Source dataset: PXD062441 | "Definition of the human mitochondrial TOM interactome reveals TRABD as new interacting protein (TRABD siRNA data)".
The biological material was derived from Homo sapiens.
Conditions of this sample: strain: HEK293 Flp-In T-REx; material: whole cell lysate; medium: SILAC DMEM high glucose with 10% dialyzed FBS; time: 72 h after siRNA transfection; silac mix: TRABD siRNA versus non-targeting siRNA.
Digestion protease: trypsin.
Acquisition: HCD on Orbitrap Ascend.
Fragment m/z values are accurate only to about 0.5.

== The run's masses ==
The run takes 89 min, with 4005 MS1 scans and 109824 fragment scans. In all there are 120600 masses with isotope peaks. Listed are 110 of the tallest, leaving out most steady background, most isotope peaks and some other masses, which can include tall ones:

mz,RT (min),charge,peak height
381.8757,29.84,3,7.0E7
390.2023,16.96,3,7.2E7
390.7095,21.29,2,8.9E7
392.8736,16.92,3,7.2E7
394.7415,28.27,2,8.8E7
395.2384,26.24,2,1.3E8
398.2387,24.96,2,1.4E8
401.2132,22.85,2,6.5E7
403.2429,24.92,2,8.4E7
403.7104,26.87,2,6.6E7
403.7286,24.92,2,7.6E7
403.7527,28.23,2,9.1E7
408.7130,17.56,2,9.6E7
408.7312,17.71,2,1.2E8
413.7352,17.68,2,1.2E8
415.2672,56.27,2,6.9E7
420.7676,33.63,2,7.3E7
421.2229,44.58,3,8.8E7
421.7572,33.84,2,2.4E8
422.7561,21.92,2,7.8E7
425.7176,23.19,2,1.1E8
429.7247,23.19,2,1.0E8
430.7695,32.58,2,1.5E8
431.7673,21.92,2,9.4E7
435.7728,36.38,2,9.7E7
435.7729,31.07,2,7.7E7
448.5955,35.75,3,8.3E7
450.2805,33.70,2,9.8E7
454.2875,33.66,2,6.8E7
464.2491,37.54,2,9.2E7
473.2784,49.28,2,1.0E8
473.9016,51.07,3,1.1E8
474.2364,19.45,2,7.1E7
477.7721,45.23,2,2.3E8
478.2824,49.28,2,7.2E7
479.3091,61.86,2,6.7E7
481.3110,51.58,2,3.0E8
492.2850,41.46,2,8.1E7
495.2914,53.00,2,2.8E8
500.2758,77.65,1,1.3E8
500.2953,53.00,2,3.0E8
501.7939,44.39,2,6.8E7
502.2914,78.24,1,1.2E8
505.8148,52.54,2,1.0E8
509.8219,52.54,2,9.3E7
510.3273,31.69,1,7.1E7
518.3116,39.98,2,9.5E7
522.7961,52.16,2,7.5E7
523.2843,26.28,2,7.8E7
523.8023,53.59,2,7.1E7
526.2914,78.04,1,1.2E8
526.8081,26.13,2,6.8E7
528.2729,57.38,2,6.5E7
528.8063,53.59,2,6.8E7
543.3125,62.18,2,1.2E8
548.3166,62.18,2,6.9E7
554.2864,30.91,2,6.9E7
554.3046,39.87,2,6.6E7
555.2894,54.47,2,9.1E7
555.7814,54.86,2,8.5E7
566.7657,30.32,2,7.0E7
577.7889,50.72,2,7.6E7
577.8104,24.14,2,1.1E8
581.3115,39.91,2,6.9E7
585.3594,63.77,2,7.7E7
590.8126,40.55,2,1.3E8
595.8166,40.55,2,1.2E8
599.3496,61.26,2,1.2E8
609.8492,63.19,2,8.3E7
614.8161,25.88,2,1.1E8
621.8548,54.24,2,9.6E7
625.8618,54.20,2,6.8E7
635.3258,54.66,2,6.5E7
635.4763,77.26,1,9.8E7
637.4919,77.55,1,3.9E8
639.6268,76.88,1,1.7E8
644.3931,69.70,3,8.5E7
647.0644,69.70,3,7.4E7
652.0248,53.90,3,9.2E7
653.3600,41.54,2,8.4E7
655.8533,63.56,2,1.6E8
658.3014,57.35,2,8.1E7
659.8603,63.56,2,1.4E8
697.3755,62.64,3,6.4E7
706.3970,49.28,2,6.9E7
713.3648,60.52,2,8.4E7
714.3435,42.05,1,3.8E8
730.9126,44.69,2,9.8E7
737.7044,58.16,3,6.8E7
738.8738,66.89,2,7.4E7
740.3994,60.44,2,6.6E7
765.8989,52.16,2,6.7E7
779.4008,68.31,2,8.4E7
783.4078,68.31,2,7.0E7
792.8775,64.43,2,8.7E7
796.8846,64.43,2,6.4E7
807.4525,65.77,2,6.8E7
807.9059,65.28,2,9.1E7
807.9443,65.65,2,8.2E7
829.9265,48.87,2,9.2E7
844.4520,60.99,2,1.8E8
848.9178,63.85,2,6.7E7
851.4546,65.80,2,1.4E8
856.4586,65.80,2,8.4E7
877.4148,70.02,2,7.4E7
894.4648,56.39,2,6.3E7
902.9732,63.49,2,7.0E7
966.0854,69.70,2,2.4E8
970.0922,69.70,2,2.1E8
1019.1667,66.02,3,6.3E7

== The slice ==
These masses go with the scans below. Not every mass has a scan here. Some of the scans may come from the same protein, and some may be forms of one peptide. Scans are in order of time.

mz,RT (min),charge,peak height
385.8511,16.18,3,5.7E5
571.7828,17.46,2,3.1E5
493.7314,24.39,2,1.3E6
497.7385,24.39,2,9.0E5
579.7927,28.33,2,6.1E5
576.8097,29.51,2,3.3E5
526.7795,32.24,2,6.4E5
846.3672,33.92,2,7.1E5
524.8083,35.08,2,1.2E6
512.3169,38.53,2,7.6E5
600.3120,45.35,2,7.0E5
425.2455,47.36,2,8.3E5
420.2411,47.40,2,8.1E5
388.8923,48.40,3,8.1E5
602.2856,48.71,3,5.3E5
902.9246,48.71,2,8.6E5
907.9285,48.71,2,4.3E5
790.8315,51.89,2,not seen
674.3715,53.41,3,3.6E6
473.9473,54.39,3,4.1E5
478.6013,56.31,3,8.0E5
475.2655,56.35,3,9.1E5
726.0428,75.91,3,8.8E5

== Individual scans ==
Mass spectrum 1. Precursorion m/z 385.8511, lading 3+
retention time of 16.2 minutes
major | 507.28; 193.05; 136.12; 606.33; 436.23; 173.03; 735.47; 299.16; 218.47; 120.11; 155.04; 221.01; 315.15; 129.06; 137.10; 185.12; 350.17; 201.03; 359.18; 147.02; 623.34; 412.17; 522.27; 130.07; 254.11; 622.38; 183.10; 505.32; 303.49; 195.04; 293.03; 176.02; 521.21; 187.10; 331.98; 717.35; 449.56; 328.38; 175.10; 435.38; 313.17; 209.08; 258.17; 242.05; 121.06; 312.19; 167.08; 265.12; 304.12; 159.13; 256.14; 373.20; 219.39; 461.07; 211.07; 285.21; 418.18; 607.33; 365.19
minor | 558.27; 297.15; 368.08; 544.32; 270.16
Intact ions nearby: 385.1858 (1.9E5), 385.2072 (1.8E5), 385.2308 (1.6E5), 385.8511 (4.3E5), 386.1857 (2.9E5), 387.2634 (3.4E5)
Interpretation: AEGYEVAHGGR(+10), probability 0.99
Source protein: Serine/threonine-protein phosphatase 5 (PPP5C, P53041)
Peak identities: 136.12 is imm. Y, 167.08 is y1-H2O, 173.03 is a2, 183.10 is b2-H2O, 185.12 is y1, 201.03 is b2, 242.05 is y2, 254.11 is y5^2, 258.17 is b3, 299.16 is y3, 304.12 is y6^2, 418.18 is y4-H2O, 436.23 is y4, 507.28 is y5, 606.33 is y6, 607.33 is y6 M+1, 735.47 is y7

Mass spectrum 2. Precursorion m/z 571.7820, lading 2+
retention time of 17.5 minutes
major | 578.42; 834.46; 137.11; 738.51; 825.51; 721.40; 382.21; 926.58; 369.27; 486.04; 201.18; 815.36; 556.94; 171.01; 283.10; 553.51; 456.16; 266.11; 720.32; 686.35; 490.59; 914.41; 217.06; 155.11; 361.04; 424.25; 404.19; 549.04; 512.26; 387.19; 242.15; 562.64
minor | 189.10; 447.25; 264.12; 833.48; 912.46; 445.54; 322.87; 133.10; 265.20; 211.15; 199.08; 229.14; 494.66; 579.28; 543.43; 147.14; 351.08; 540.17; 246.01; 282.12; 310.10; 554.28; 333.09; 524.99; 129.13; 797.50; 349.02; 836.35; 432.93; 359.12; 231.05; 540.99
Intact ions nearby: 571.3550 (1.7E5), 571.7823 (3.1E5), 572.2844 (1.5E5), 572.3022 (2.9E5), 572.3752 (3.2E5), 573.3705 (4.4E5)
Interpretation: ESTSC(cam)PVVQK(+8), probability 0.99
Source protein: Nucleolar protein 11 (NOL11, Q9H8H0)
Peak identities: 137.11 is y1-H2O, 155.11 is y1, 189.10 is a2, 199.08 is b2-H2O, 217.06 is b2, 266.11 is y2-NH3, 283.10 is y2, 382.21 is y3, 387.19 is b4-H2O, 562.64 is precursor-H2O^2, 578.42 is y5, 579.28 is y5 M+1, 721.40 is y6-NH3, 738.51 is y6, 825.51 is y7, 926.58 is y8

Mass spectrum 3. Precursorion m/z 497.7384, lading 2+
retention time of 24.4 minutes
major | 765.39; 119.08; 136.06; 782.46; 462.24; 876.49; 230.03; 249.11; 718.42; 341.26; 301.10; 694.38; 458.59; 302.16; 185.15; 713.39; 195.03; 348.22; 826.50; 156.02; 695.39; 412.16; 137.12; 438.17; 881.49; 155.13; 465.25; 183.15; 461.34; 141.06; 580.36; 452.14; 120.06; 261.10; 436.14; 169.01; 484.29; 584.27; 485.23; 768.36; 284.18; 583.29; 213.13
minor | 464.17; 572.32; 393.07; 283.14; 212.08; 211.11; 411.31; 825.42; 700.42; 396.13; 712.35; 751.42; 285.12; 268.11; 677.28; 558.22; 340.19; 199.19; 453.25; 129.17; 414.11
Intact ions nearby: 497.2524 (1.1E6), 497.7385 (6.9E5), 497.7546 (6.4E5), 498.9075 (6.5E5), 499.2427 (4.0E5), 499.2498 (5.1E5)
Interpretation: TQANDYFK(+8), probability 0.99
Source protein: Serine/threonine-protein phosphatase 5 (PPP5C, P53041)
Peak identities: 136.06 is imm. Y, 155.13 is y1, 212.08 is b2-H2O, 213.13 is b2-NH3, 230.03 is b2, 283.14 is b3-H2O, 284.18 is b3-NH3 or y2-H2O, 301.10 is b3, 465.25 is y3, 580.36 is y4, 677.28 is y5-NH3, 694.38 is y5, 765.39 is y6

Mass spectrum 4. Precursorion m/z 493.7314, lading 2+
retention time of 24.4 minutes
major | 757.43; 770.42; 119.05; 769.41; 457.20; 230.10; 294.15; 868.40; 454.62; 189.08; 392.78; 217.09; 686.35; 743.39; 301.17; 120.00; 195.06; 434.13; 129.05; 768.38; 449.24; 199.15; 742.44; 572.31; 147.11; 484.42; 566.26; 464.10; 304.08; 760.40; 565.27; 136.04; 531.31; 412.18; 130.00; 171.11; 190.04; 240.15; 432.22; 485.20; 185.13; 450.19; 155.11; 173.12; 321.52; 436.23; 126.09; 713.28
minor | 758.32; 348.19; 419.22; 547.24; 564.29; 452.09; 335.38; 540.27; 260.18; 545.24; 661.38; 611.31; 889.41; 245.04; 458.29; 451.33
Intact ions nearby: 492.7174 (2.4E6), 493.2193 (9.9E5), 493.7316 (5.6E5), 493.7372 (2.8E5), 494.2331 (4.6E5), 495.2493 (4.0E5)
Compared with scan 3, the neutral mass is about 8.01 Da lighter. Shared peaks include scan 3's b2 and b3. Shifted by that mass: scan 3's y1 to 147.11, y3 to 457.20, y4 to 572.31, y5 to 686.35, y6 to 757.43.
Interpretation: TQANDYFK, probability 0.99
Source protein: Serine/threonine-protein phosphatase 5 (PPP5C, P53041)
Peak identities: 136.04 is imm. Y, 147.11 is y1, 230.10 is b2, 294.15 is y2, 301.17 is b3, 457.20 is y3, 458.29 is y3 M+1, 572.31 is y4, 686.35 is y5, 757.43 is y6, 758.32 is y6 M+1, 868.40 is y7-NH3

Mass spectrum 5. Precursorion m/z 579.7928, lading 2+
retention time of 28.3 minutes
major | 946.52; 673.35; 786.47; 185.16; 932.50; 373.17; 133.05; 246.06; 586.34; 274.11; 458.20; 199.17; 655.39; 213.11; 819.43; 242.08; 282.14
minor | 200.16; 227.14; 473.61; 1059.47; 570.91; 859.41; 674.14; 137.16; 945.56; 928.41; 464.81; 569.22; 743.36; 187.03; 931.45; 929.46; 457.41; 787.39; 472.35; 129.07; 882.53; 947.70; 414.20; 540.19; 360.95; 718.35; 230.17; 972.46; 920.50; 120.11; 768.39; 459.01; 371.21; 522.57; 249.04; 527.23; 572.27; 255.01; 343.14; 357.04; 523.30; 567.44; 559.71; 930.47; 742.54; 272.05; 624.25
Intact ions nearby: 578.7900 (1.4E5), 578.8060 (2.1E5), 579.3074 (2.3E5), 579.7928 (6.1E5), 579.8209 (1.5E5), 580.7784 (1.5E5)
Interpretation: VLC(cam)LSQSEGR(+10), probability 0.99
Source protein: Protein RRP5 homolog (PDCD11, Q14690)
Peak identities: 185.16 is y1 or a2, 213.11 is b2, 242.08 is y2, 371.21 is y3, 373.17 is b3, 458.20 is y4, 459.01 is y4 M+1, 473.61 is y8^2, 569.22 is y5-NH3, 570.91 is precursor-H2O^2, 586.34 is y5, 655.39 is y6-H2O, 673.35 is y6, 768.39 is y7-H2O, 786.47 is y7, 787.39 is y7 M+1, 928.41 is y8-H2O, 946.52 is y8, 947.70 is y8 M+1, 1059.47 is y9

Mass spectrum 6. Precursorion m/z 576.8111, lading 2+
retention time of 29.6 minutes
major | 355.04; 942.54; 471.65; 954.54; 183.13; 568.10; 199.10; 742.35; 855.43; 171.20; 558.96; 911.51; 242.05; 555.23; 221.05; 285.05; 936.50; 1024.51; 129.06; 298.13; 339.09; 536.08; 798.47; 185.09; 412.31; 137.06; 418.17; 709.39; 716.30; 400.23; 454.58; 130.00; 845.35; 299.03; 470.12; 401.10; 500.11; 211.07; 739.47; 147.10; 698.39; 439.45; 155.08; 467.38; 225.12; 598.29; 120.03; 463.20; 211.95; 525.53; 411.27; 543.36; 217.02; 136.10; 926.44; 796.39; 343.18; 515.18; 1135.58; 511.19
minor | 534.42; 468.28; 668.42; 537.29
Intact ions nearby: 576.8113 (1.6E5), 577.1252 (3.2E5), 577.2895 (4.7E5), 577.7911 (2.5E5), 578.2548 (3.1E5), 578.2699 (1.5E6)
Interpretation: VVVLNC(cam)EPSK(+8), probability 0.99
Source protein: Protein RRP5 homolog (PDCD11, Q14690)
Peak identities: 137.06 is y1-H2O, 155.08 is y1, 171.20 is a2, 199.10 is b2, 225.12 is y2-NH3, 242.05 is y2, 298.13 is b3, 339.09 is y3, 411.27 is b4, 568.10 is precursor-H2O^2, 668.42 is b6-NH3, 742.35 is y6, 796.39 is b7-H2O, 855.43 is y7, 911.51 is b8, 936.50 is y8-H2O, 954.54 is y8

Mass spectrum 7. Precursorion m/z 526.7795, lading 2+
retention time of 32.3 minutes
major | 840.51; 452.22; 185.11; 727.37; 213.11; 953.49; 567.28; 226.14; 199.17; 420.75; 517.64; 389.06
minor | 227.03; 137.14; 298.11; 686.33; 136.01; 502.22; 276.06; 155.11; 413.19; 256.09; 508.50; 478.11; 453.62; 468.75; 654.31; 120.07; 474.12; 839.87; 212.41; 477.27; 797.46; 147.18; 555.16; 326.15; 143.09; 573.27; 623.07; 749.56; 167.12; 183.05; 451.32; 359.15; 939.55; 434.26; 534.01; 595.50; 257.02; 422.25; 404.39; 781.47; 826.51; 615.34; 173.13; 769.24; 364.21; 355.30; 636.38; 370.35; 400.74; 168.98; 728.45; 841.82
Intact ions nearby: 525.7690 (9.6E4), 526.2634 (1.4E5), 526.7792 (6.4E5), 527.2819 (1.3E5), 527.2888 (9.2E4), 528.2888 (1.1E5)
Interpretation: VLLC(cam)DPEAK(+8), probability 0.99
Source protein: Protein RRP5 homolog (PDCD11, Q14690)
Peak identities: 137.14 is y1-H2O, 155.11 is y1, 185.11 is a2, 213.11 is b2, 226.14 is y2, 298.11 is a3, 326.15 is b3, 420.75 is y7^2, 434.26 is y4-H2O, 452.22 is y4, 477.27 is y8^2, 517.64 is precursor-H2O^2, 567.28 is y5, 573.27 is a5, 727.37 is y6, 728.45 is y6 M+1, 840.51 is y7, 953.49 is y8

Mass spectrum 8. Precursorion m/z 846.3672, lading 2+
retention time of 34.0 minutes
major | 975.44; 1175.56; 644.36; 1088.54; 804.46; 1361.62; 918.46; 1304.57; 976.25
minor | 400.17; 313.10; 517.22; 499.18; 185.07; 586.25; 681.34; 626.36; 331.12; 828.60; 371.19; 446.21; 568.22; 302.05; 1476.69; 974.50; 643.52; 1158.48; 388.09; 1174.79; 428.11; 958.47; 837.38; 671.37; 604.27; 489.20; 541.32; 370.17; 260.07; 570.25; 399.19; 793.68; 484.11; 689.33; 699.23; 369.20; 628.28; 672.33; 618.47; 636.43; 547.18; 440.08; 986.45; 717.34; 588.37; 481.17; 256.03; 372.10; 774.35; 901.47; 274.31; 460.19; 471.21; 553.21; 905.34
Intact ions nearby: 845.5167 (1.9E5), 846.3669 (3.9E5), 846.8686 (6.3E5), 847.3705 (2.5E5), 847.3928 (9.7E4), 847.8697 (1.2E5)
Interpretation: AGSDGESIGNC(cam)PFSQR(+10), probability 0.99
Source protein: Chloride intracellular channel protein 4 (CLIC4, Q9Y696)
Peak identities: 185.07 is y1, 331.12 is b4, 370.17 is b5-H2O, 388.09 is b5, 400.17 is y3, 489.20 is a6, 499.18 is b6-H2O, 517.22 is b6, 547.18 is y4, 586.25 is b7-H2O, 588.37 is y10^2, 604.27 is b7, 626.36 is y5-H2O, 644.36 is y5, 681.34 is y12^2, 689.33 is a8, 699.23 is b8-H2O, 717.34 is b8, 774.35 is b9, 804.46 is y6, 837.38 is precursor-H2O^2, 901.47 is y7-NH3, 918.46 is y7, 958.47 is y8-NH3, 975.44 is y8, 976.25 is y8 M+1, 1088.54 is y9, 1158.48 is y10-NH3, 1175.56 is y10, 1304.57 is y11, 1361.62 is y12, 1476.69 is y13

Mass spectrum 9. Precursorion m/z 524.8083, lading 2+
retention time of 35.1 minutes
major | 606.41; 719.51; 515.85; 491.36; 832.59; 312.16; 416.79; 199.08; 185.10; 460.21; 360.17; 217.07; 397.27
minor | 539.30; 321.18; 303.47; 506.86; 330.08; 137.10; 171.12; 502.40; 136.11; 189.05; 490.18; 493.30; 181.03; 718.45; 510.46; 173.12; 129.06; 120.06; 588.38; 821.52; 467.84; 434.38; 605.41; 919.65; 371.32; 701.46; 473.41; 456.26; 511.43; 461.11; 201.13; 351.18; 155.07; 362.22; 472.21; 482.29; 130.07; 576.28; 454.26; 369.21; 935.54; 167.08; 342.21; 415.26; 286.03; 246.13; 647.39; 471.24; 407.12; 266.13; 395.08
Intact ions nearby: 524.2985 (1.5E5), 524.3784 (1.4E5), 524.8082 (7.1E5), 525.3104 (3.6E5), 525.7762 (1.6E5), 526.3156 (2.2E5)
Interpretation: ESLIDGIK(+8)R(+10), probability 0.65 / ESILDGLK(+8)R(+10), probability 0.35
I/L variants: identical fragment masses.
Source protein: Adenosylhomocysteinase (AHCY, P23526) (or a close relative)
Peak identities (best match): 167.08 is y1-H2O, 185.10 is y1, 189.05 is a2, 199.08 is b2-H2O, 217.07 is b2, 312.16 is b3-H2O, 321.18 is y2, 330.08 is b3, 360.17 is y6^2, 415.26 is a4, 416.79 is y7^2, 434.38 is y3, 460.21 is y8^2, 491.36 is y4, 515.85 is precursor-H2O^2, 588.38 is y5-H2O, 606.41 is y5, 701.46 is y6-H2O, 719.51 is y6, 832.59 is y7, 919.65 is y8

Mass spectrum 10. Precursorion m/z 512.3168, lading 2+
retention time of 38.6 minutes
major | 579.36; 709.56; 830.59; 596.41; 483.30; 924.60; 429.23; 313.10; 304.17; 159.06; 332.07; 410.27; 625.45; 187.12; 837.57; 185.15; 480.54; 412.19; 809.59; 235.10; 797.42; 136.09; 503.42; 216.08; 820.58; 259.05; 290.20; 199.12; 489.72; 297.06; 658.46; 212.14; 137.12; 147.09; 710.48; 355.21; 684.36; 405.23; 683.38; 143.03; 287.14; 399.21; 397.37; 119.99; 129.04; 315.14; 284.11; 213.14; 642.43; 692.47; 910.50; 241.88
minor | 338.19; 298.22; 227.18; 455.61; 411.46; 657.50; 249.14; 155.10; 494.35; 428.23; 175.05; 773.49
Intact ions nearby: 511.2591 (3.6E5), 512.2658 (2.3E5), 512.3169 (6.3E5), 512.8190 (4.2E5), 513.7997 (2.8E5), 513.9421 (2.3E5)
Interpretation: VSQLLAVTGK(+8), probability 0.99
Source protein: Core-binding factor subunit beta (CBFB, Q13951)
Peak identities: 155.10 is y1, 159.06 is a2, 187.12 is b2, 212.14 is y2, 287.14 is a3, 313.10 is y3, 315.14 is b3, 355.21 is y7^2, 410.27 is b4-H2O, 411.46 is b4-H2O M+1, 412.19 is y4, 428.23 is b4, 483.30 is y5, 503.42 is precursor-H2O^2, 579.36 is y6-NH3, 596.41 is y6, 692.47 is y7-NH3, 709.56 is y7, 710.48 is y7 M+1, 837.57 is y8, 924.60 is y9

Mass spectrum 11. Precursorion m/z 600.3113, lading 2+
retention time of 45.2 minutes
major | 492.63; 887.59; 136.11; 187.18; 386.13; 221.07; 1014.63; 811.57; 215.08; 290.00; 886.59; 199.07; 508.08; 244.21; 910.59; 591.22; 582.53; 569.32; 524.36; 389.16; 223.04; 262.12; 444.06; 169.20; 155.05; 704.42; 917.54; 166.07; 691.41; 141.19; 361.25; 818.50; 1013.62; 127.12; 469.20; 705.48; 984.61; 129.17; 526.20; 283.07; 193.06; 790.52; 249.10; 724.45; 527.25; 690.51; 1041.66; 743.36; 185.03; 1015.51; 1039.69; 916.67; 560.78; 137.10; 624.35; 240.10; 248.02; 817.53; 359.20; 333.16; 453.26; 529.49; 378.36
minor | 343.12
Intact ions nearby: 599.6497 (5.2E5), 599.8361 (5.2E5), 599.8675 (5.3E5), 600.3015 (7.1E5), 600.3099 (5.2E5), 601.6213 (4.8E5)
Interpretation: C(cam)EVSSLAGALGK(+8), probability 0.90
Source protein: Nucleolar protein 11 (NOL11, Q9H8H0)
Peak identities: 155.05 is y1, 262.12 is a2, 290.00 is b2, 361.25 is a3, 378.36 is y4-H2O, 389.16 is b3, 453.26 is y5, 524.36 is y6, 591.22 is precursor-H2O^2, 724.45 is y8, 811.57 is y9, 910.59 is y10, 1039.69 is y11

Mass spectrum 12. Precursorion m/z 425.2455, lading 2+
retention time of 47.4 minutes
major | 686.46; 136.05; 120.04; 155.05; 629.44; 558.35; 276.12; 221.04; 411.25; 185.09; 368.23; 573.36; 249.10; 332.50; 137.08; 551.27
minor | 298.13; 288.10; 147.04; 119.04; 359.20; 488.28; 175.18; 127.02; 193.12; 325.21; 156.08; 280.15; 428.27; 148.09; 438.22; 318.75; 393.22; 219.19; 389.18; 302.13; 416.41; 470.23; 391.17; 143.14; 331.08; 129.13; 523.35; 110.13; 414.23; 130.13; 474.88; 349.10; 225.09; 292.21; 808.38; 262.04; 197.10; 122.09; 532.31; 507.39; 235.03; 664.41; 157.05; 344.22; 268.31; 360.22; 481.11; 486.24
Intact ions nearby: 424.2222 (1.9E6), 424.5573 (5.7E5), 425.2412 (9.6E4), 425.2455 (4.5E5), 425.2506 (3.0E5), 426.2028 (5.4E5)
Interpretation: YGAFLLR(+10), probability 0.99
Source protein: Protein RRP5 homolog (PDCD11, Q14690)
Peak identities: 120.04 is imm. F, 185.09 is y1, 193.12 is a2, 221.04 is b2, 292.21 is b3, 298.13 is y2, 393.22 is y3-H2O, 411.25 is y3, 558.35 is y4, 629.44 is y5, 686.46 is y6

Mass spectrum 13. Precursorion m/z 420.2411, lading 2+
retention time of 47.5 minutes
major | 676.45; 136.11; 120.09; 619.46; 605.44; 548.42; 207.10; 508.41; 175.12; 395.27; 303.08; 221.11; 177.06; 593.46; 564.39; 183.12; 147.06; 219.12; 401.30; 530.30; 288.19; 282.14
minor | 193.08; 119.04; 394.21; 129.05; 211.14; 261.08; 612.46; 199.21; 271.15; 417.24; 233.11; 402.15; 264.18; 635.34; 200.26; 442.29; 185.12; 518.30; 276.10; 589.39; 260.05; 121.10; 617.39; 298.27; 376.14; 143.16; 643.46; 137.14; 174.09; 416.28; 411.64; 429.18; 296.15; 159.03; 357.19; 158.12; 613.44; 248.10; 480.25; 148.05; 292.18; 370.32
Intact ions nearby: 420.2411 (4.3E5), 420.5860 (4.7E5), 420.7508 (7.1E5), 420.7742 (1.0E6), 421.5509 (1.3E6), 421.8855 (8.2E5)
Relative to scan 12, the neutral mass is about 10.01 Da lighter. Shared peaks include that scan's b2 and b3. Shifted by that mass: scan 12's y1 to 175.12, y2 to 288.19, y3 to 401.30, y4 to 548.42, y5 to 619.46.
Interpretation: YGAFLLR, probability 0.99
Source protein: Protein RRP5 homolog (PDCD11, Q14690)
Peak identities: 120.09 is imm. F, 158.12 is y1-NH3, 175.12 is y1, 193.08 is a2, 221.11 is b2, 264.18 is a3, 271.15 is y2-NH3, 288.19 is y2, 292.18 is b3, 401.30 is y3, 548.42 is y4, 619.46 is y5, 676.45 is y6

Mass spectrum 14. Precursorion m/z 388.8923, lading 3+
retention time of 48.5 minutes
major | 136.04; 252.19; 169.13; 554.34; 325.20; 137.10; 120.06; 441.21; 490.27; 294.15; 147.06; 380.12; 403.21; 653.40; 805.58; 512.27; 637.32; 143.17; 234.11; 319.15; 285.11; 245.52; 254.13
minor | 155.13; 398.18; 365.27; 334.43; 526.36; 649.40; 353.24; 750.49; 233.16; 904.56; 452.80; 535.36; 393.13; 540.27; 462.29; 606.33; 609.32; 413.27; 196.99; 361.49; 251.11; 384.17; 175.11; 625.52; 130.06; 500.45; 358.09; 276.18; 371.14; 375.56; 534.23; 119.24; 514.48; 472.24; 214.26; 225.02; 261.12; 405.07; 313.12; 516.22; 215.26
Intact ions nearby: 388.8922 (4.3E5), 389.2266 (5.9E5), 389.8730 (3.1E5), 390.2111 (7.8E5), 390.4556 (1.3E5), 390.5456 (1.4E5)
Interpretation: YPVGVHFLPK(+8), probability 0.99
Source protein: Adenosylhomocysteinase (AHCY, P23526)
Peak identities: 120.06 is imm. F, 136.04 is imm. Y, 155.13 is y1, 233.16 is a2, 234.11 is y2-H2O, 252.19 is y2, 261.12 is b2, 325.20 is y5^2, 365.27 is y3, 403.21 is y7^2, 452.80 is y8^2, 512.27 is y4, 516.22 is b5, 649.40 is y5, 653.40 is b6, 805.58 is y7, 904.56 is y8

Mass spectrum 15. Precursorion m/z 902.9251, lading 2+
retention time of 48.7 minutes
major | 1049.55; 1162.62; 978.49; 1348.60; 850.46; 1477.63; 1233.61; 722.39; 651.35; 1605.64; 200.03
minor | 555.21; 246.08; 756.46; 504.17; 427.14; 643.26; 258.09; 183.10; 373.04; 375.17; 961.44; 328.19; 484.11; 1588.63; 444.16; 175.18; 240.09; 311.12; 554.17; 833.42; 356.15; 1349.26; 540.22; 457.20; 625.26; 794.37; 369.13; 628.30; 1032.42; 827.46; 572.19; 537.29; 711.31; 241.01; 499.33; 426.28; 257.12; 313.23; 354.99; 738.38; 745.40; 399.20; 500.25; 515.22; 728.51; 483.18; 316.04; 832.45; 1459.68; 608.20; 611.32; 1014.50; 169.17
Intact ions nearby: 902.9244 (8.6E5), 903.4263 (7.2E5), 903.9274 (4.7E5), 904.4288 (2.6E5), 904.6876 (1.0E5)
Interpretation: AQQEDALAQQAFEEAR, probability 0.99
Source protein: Core-binding factor subunit beta (CBFB, Q13951)
Peak identities: 175.18 is y1, 183.10 is b2-NH3, 200.03 is b2, 246.08 is y2, 311.12 is b3-NH3, 328.19 is b3, 375.17 is y3, 457.20 is b4, 504.17 is y4, 554.17 is b5-H2O, 555.21 is b5-NH3, 572.19 is b5, 625.26 is b6-H2O, 643.26 is b6, 651.35 is y5, 722.39 is y6, 728.51 is a7, 738.38 is b7-H2O, 756.46 is b7, 827.46 is b8, 832.45 is y7-H2O, 833.42 is y7-NH3, 850.46 is y7, 961.44 is y8-NH3, 978.49 is y8, 1032.42 is y9-NH3, 1049.55 is y9, 1162.62 is y10, 1233.61 is y11, 1348.60 is y12, 1459.68 is y13-H2O, 1477.63 is y13, 1588.63 is y14-NH3, 1605.64 is y14

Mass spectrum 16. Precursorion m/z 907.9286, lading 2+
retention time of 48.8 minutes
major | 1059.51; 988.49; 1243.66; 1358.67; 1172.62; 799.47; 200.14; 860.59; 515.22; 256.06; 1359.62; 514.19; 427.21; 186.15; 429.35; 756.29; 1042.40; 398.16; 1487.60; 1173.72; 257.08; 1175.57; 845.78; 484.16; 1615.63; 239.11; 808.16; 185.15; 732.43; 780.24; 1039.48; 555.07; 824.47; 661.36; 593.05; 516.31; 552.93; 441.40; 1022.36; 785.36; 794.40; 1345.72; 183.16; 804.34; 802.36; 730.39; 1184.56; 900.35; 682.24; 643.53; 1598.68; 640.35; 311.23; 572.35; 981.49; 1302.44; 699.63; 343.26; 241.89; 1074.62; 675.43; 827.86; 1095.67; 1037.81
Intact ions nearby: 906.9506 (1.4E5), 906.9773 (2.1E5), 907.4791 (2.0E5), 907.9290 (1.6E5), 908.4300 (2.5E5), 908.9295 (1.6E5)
Compared with scan 15, the neutral mass is about 10.01 Da heavier. The peaks in common include scan 15's b2, b5 and b7. Moved by the same mass: that scan's y1 to 185.15, y2 to 256.06, y4 to 514.19, y5 to 661.36, y6 to 732.43.
Interpretation: AQQEDALAQQAFEEAR(+10), probability 0.99
Source protein: Core-binding factor subunit beta (CBFB, Q13951)
Peak identities: 183.16 is b2-NH3, 185.15 is y1, 200.14 is b2, 239.11 is y2-NH3, 256.06 is y2, 311.23 is b3-NH3, 514.19 is y4, 572.35 is b5, 661.36 is y5, 732.43 is y6, 756.29 is b7, 988.49 is y8, 1059.51 is y9, 1172.62 is y10, 1173.72 is y10 M+1, 1243.66 is y11, 1358.67 is y12, 1359.62 is y12 M+1, 1487.60 is y13, 1615.63 is y14

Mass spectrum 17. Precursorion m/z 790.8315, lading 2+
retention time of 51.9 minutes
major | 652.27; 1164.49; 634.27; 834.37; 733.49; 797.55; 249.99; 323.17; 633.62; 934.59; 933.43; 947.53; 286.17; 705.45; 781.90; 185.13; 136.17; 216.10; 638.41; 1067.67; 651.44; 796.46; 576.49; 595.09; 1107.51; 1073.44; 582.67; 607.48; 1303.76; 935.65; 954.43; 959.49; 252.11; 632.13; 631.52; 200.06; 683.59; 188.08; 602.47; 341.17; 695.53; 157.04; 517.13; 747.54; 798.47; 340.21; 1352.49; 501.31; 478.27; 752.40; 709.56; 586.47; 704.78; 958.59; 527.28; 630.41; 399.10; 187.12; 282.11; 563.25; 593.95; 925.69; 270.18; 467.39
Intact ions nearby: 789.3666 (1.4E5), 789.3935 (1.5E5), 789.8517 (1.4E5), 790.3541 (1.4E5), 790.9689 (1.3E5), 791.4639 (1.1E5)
Interpretation: LDGMGC(cam)LEFDEER(+10), probability 0.99
Source protein: Core-binding factor subunit beta (CBFB, Q13951)
Peak identities: 185.13 is y1, 286.17 is b3, 634.27 is b6, 705.45 is y5, 781.90 is precursor-H2O^2, 834.37 is y6, 947.53 is y7, 1107.51 is y8, 1164.49 is y9, 1352.49 is y11

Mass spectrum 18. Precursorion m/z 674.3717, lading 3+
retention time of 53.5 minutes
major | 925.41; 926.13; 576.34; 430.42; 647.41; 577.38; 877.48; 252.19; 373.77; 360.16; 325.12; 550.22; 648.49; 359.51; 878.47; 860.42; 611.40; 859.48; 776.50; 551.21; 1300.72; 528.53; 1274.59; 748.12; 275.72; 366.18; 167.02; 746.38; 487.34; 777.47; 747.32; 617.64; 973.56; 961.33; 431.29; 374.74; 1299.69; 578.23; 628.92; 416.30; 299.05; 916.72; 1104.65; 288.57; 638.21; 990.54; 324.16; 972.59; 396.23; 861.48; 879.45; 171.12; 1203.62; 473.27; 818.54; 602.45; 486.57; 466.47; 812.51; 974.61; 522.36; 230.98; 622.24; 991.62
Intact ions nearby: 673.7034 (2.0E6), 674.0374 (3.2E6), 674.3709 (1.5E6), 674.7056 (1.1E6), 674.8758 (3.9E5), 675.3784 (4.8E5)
Interpretation: GLVPPM(ox)HLADILMKNPEK isolated at M+2, probability 0.70 / GLVPPMH(ox)LADILMKNPEK isolated at M+2, probability 0.10
Localization is not certain.
Source protein: Protein RRP5 homolog (PDCD11, Q14690)
Peak identities (best match): 171.12 is b2, 373.77 is y6^2, 430.42 is y7^2, 466.47 is b9^2, 487.34 is y4, 611.40 is b6, 746.38 is y6, 748.12 is b7, 859.48 is y7, 925.41 is y16^2, 972.59 is y8 or y17-H2O^2

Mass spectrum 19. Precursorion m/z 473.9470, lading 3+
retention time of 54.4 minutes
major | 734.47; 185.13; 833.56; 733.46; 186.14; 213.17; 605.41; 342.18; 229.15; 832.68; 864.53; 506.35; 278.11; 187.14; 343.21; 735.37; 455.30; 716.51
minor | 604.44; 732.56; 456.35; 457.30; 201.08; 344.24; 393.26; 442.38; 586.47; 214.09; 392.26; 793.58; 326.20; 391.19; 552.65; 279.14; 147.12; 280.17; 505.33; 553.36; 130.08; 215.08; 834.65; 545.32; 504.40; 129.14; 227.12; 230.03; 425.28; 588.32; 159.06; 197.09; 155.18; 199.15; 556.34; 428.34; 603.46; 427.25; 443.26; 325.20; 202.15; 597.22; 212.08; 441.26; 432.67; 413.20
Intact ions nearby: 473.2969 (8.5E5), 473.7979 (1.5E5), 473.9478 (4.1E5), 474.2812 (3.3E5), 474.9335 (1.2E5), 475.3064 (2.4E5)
Interpretation: VLETLASSLHTLK(+8), probability 0.99
Source protein: Leucine-rich repeat-containing protein 41 (LRRC41, Q15345)
Peak identities: 155.18 is y1, 185.13 is a2, 213.17 is b2, 342.18 is b3, 425.28 is b4-H2O, 506.35 is y4, 556.34 is b5, 604.44 is y11^2, 793.58 is y7, 864.53 is y8

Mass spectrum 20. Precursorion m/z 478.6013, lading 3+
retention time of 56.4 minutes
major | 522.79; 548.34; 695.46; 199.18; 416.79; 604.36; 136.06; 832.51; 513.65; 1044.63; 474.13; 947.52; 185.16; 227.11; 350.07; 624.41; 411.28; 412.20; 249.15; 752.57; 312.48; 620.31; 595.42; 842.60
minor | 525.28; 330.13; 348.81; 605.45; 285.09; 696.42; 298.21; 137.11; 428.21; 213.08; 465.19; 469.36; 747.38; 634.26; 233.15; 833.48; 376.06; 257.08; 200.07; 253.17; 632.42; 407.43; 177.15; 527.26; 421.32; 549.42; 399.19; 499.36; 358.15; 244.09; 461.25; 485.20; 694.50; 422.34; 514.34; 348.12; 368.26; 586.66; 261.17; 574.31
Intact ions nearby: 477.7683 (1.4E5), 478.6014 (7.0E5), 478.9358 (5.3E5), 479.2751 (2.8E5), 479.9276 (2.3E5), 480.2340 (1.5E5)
Interpretation: LLYPDHFHLLR(+10), probability 0.99
Source protein: Serine/threonine-protein phosphatase 5 (PPP5C, P53041)
Peak identities: 136.06 is imm. Y, 185.16 is y1, 199.18 is a2, 227.11 is b2, 298.21 is y2, 411.28 is y3, 416.79 is y6^2, 469.36 is b4-H2O, 474.13 is y7^2, 522.79 is y8^2, 548.34 is y4, 549.42 is y4 M+1, 595.42 is y9-H2O^2, 604.36 is y9^2, 695.46 is y5, 696.42 is y5 M+1, 832.51 is y6, 833.48 is y6 M+1, 947.52 is y7, 1044.63 is y8

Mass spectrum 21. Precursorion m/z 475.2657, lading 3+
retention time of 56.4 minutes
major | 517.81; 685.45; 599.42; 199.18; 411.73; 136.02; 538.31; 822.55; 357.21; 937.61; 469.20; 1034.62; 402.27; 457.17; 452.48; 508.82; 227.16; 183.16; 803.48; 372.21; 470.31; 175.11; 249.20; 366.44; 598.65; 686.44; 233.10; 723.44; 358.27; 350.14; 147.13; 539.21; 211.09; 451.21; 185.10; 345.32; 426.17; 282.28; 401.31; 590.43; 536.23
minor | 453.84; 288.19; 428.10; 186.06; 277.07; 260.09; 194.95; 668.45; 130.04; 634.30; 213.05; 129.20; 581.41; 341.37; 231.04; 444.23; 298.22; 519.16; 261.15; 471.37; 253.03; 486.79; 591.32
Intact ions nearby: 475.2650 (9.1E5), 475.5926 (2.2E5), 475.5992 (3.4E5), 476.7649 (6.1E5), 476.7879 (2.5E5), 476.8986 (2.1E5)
Relative to scan 20, the neutral mass is about 10.01 Da lighter. The peaks in common include scan 20's b2. Shifted by that mass: scan 20's y1 to 175.11, y2 to 288.19, y3 to 401.31, y4 to 538.31, y5 to 685.45.
Interpretation: LLYPDHFHLLR, probability 0.99
Source protein: Serine/threonine-protein phosphatase 5 (PPP5C, P53041)
Peak identities: 136.02 is imm. Y, 175.11 is y1, 199.18 is a2, 227.16 is b2, 288.19 is y2, 372.21 is b3-H2O, 401.31 is y3, 411.73 is y6^2, 517.81 is y8^2, 538.31 is y4, 539.21 is y4 M+1, 599.42 is y9^2, 668.45 is y5-NH3, 685.45 is y5, 686.44 is y5 M+1, 822.55 is y6, 937.61 is y7, 1034.62 is y8

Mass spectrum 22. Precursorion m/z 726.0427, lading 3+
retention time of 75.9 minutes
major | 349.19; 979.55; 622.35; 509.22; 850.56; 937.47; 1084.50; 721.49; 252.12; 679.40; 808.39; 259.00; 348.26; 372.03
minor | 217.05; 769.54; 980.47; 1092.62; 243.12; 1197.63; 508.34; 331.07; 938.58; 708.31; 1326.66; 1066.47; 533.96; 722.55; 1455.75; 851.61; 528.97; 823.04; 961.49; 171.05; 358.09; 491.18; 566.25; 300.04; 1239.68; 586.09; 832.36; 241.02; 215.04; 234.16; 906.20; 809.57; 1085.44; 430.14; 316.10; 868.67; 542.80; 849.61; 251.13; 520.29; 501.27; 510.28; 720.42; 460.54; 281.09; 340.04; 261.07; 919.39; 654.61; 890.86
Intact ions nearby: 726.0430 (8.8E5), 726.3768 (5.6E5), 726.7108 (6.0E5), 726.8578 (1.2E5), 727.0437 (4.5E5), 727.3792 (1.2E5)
Interpretation: TDVNK(+8)IEEFLEEVLC(cam)PPK(+8), probability 0.99
Source protein: Chloride intracellular channel protein 4 (CLIC4, Q9Y696)
Peak identities: 217.05 is b2, 234.16 is y2-H2O, 252.12 is y2, 316.10 is b3, 349.19 is y3, 430.14 is b4, 491.18 is y4-H2O, 509.22 is y4, 510.28 is y4 M+1, 542.80 is b9^2, 566.25 is b5, 622.35 is y5, 679.40 is b6, 721.49 is y6, 722.55 is y6 M+1, 808.39 is b7, 809.57 is b7 M+1, 832.36 is y7-H2O, 850.56 is y7, 851.61 is y7 M+1, 919.39 is b8-H2O, 937.47 is b8, 938.58 is b8 M+1, 961.49 is y8-H2O, 979.55 is y8, 1084.50 is b9, 1085.44 is b9 M+1, 1092.62 is y9, 1197.63 is b10, 1239.68 is y10, 1326.66 is b11, 1455.75 is b12

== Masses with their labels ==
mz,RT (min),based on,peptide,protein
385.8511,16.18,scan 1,AEGYEVAHGGR(+10),PPP5C
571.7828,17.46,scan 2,ESTSC(cam)PVVQK(+8),NOL11
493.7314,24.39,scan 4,TQANDYFK,PPP5C
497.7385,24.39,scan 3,TQANDYFK(+8),PPP5C
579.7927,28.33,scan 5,VLC(cam)LSQSEGR(+10),PDCD11
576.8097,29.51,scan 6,VVVLNC(cam)EPSK(+8),PDCD11
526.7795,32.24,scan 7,VLLC(cam)DPEAK(+8),PDCD11
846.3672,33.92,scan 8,AGSDGESIGNC(cam)PFSQR(+10),CLIC4
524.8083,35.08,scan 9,ESLIDGIK(+8)R(+10) (I or L uncertain),AHCY (or a close relative)
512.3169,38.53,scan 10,VSQLLAVTGK(+8),CBFB
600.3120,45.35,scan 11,C(cam)EVSSLAGALGK(+8),NOL11
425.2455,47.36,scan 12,YGAFLLR(+10),PDCD11
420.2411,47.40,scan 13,YGAFLLR,PDCD11
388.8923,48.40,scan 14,YPVGVHFLPK(+8),AHCY
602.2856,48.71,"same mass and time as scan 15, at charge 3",AQQEDALAQQAFEEAR,CBFB
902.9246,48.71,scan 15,AQQEDALAQQAFEEAR,CBFB
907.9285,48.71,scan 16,AQQEDALAQQAFEEAR(+10),CBFB
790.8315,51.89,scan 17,LDGMGC(cam)LEFDEER(+10),CBFB
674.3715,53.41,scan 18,GLVPPM(ox)HLADILMKNPEK isolated at M+2 (site uncertain),PDCD11
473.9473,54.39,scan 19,VLETLASSLHTLK(+8),LRRC41
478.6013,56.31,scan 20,LLYPDHFHLLR(+10),PPP5C
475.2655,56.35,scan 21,LLYPDHFHLLR,PPP5C
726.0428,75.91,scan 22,TDVNK(+8)IEEFLEEVLC(cam)PPK(+8),CLIC4

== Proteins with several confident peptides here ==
- Scans 1, 3, 4, 20 and 21: 3 peptides of Serine/threonine-protein phosphatase 5 (PPP5C, P53041). These scans cover residues 33-40, 291-301 and 431-441 of its 499 residues.
- Scans 2 and 11: 2 peptides of Nucleolar protein 11 (NOL11, Q9H8H0). These scans cover residues 333-344 and 574-583 of its 719 residues.
- Scans 5, 6, 7, 12, 13 and 18: 5 peptides of Protein RRP5 homolog (PDCD11, Q14690). These scans cover residues 478-495, 507-515, 594-603, 692-701 and 1731-1737 of its 1871 residues.
- Scans 8 and 22: 2 peptides of Chloride intracellular channel protein 4 (CLIC4, Q9Y696). These scans cover residues 25-40 and 86-103 of its 253 residues.
- Scans 9 and 14: 2 peptides of Adenosylhomocysteinase (AHCY, P23526). These scans cover residues 197-205 and 379-388 of its 432 residues. 1 of the peptides could also come from a close relative.
- Scans 10, 15, 16 and 17: 3 peptides of Core-binding factor subunit beta (CBFB, Q13951). These scans cover residues 119-147 and 168-177 of its 182 residues.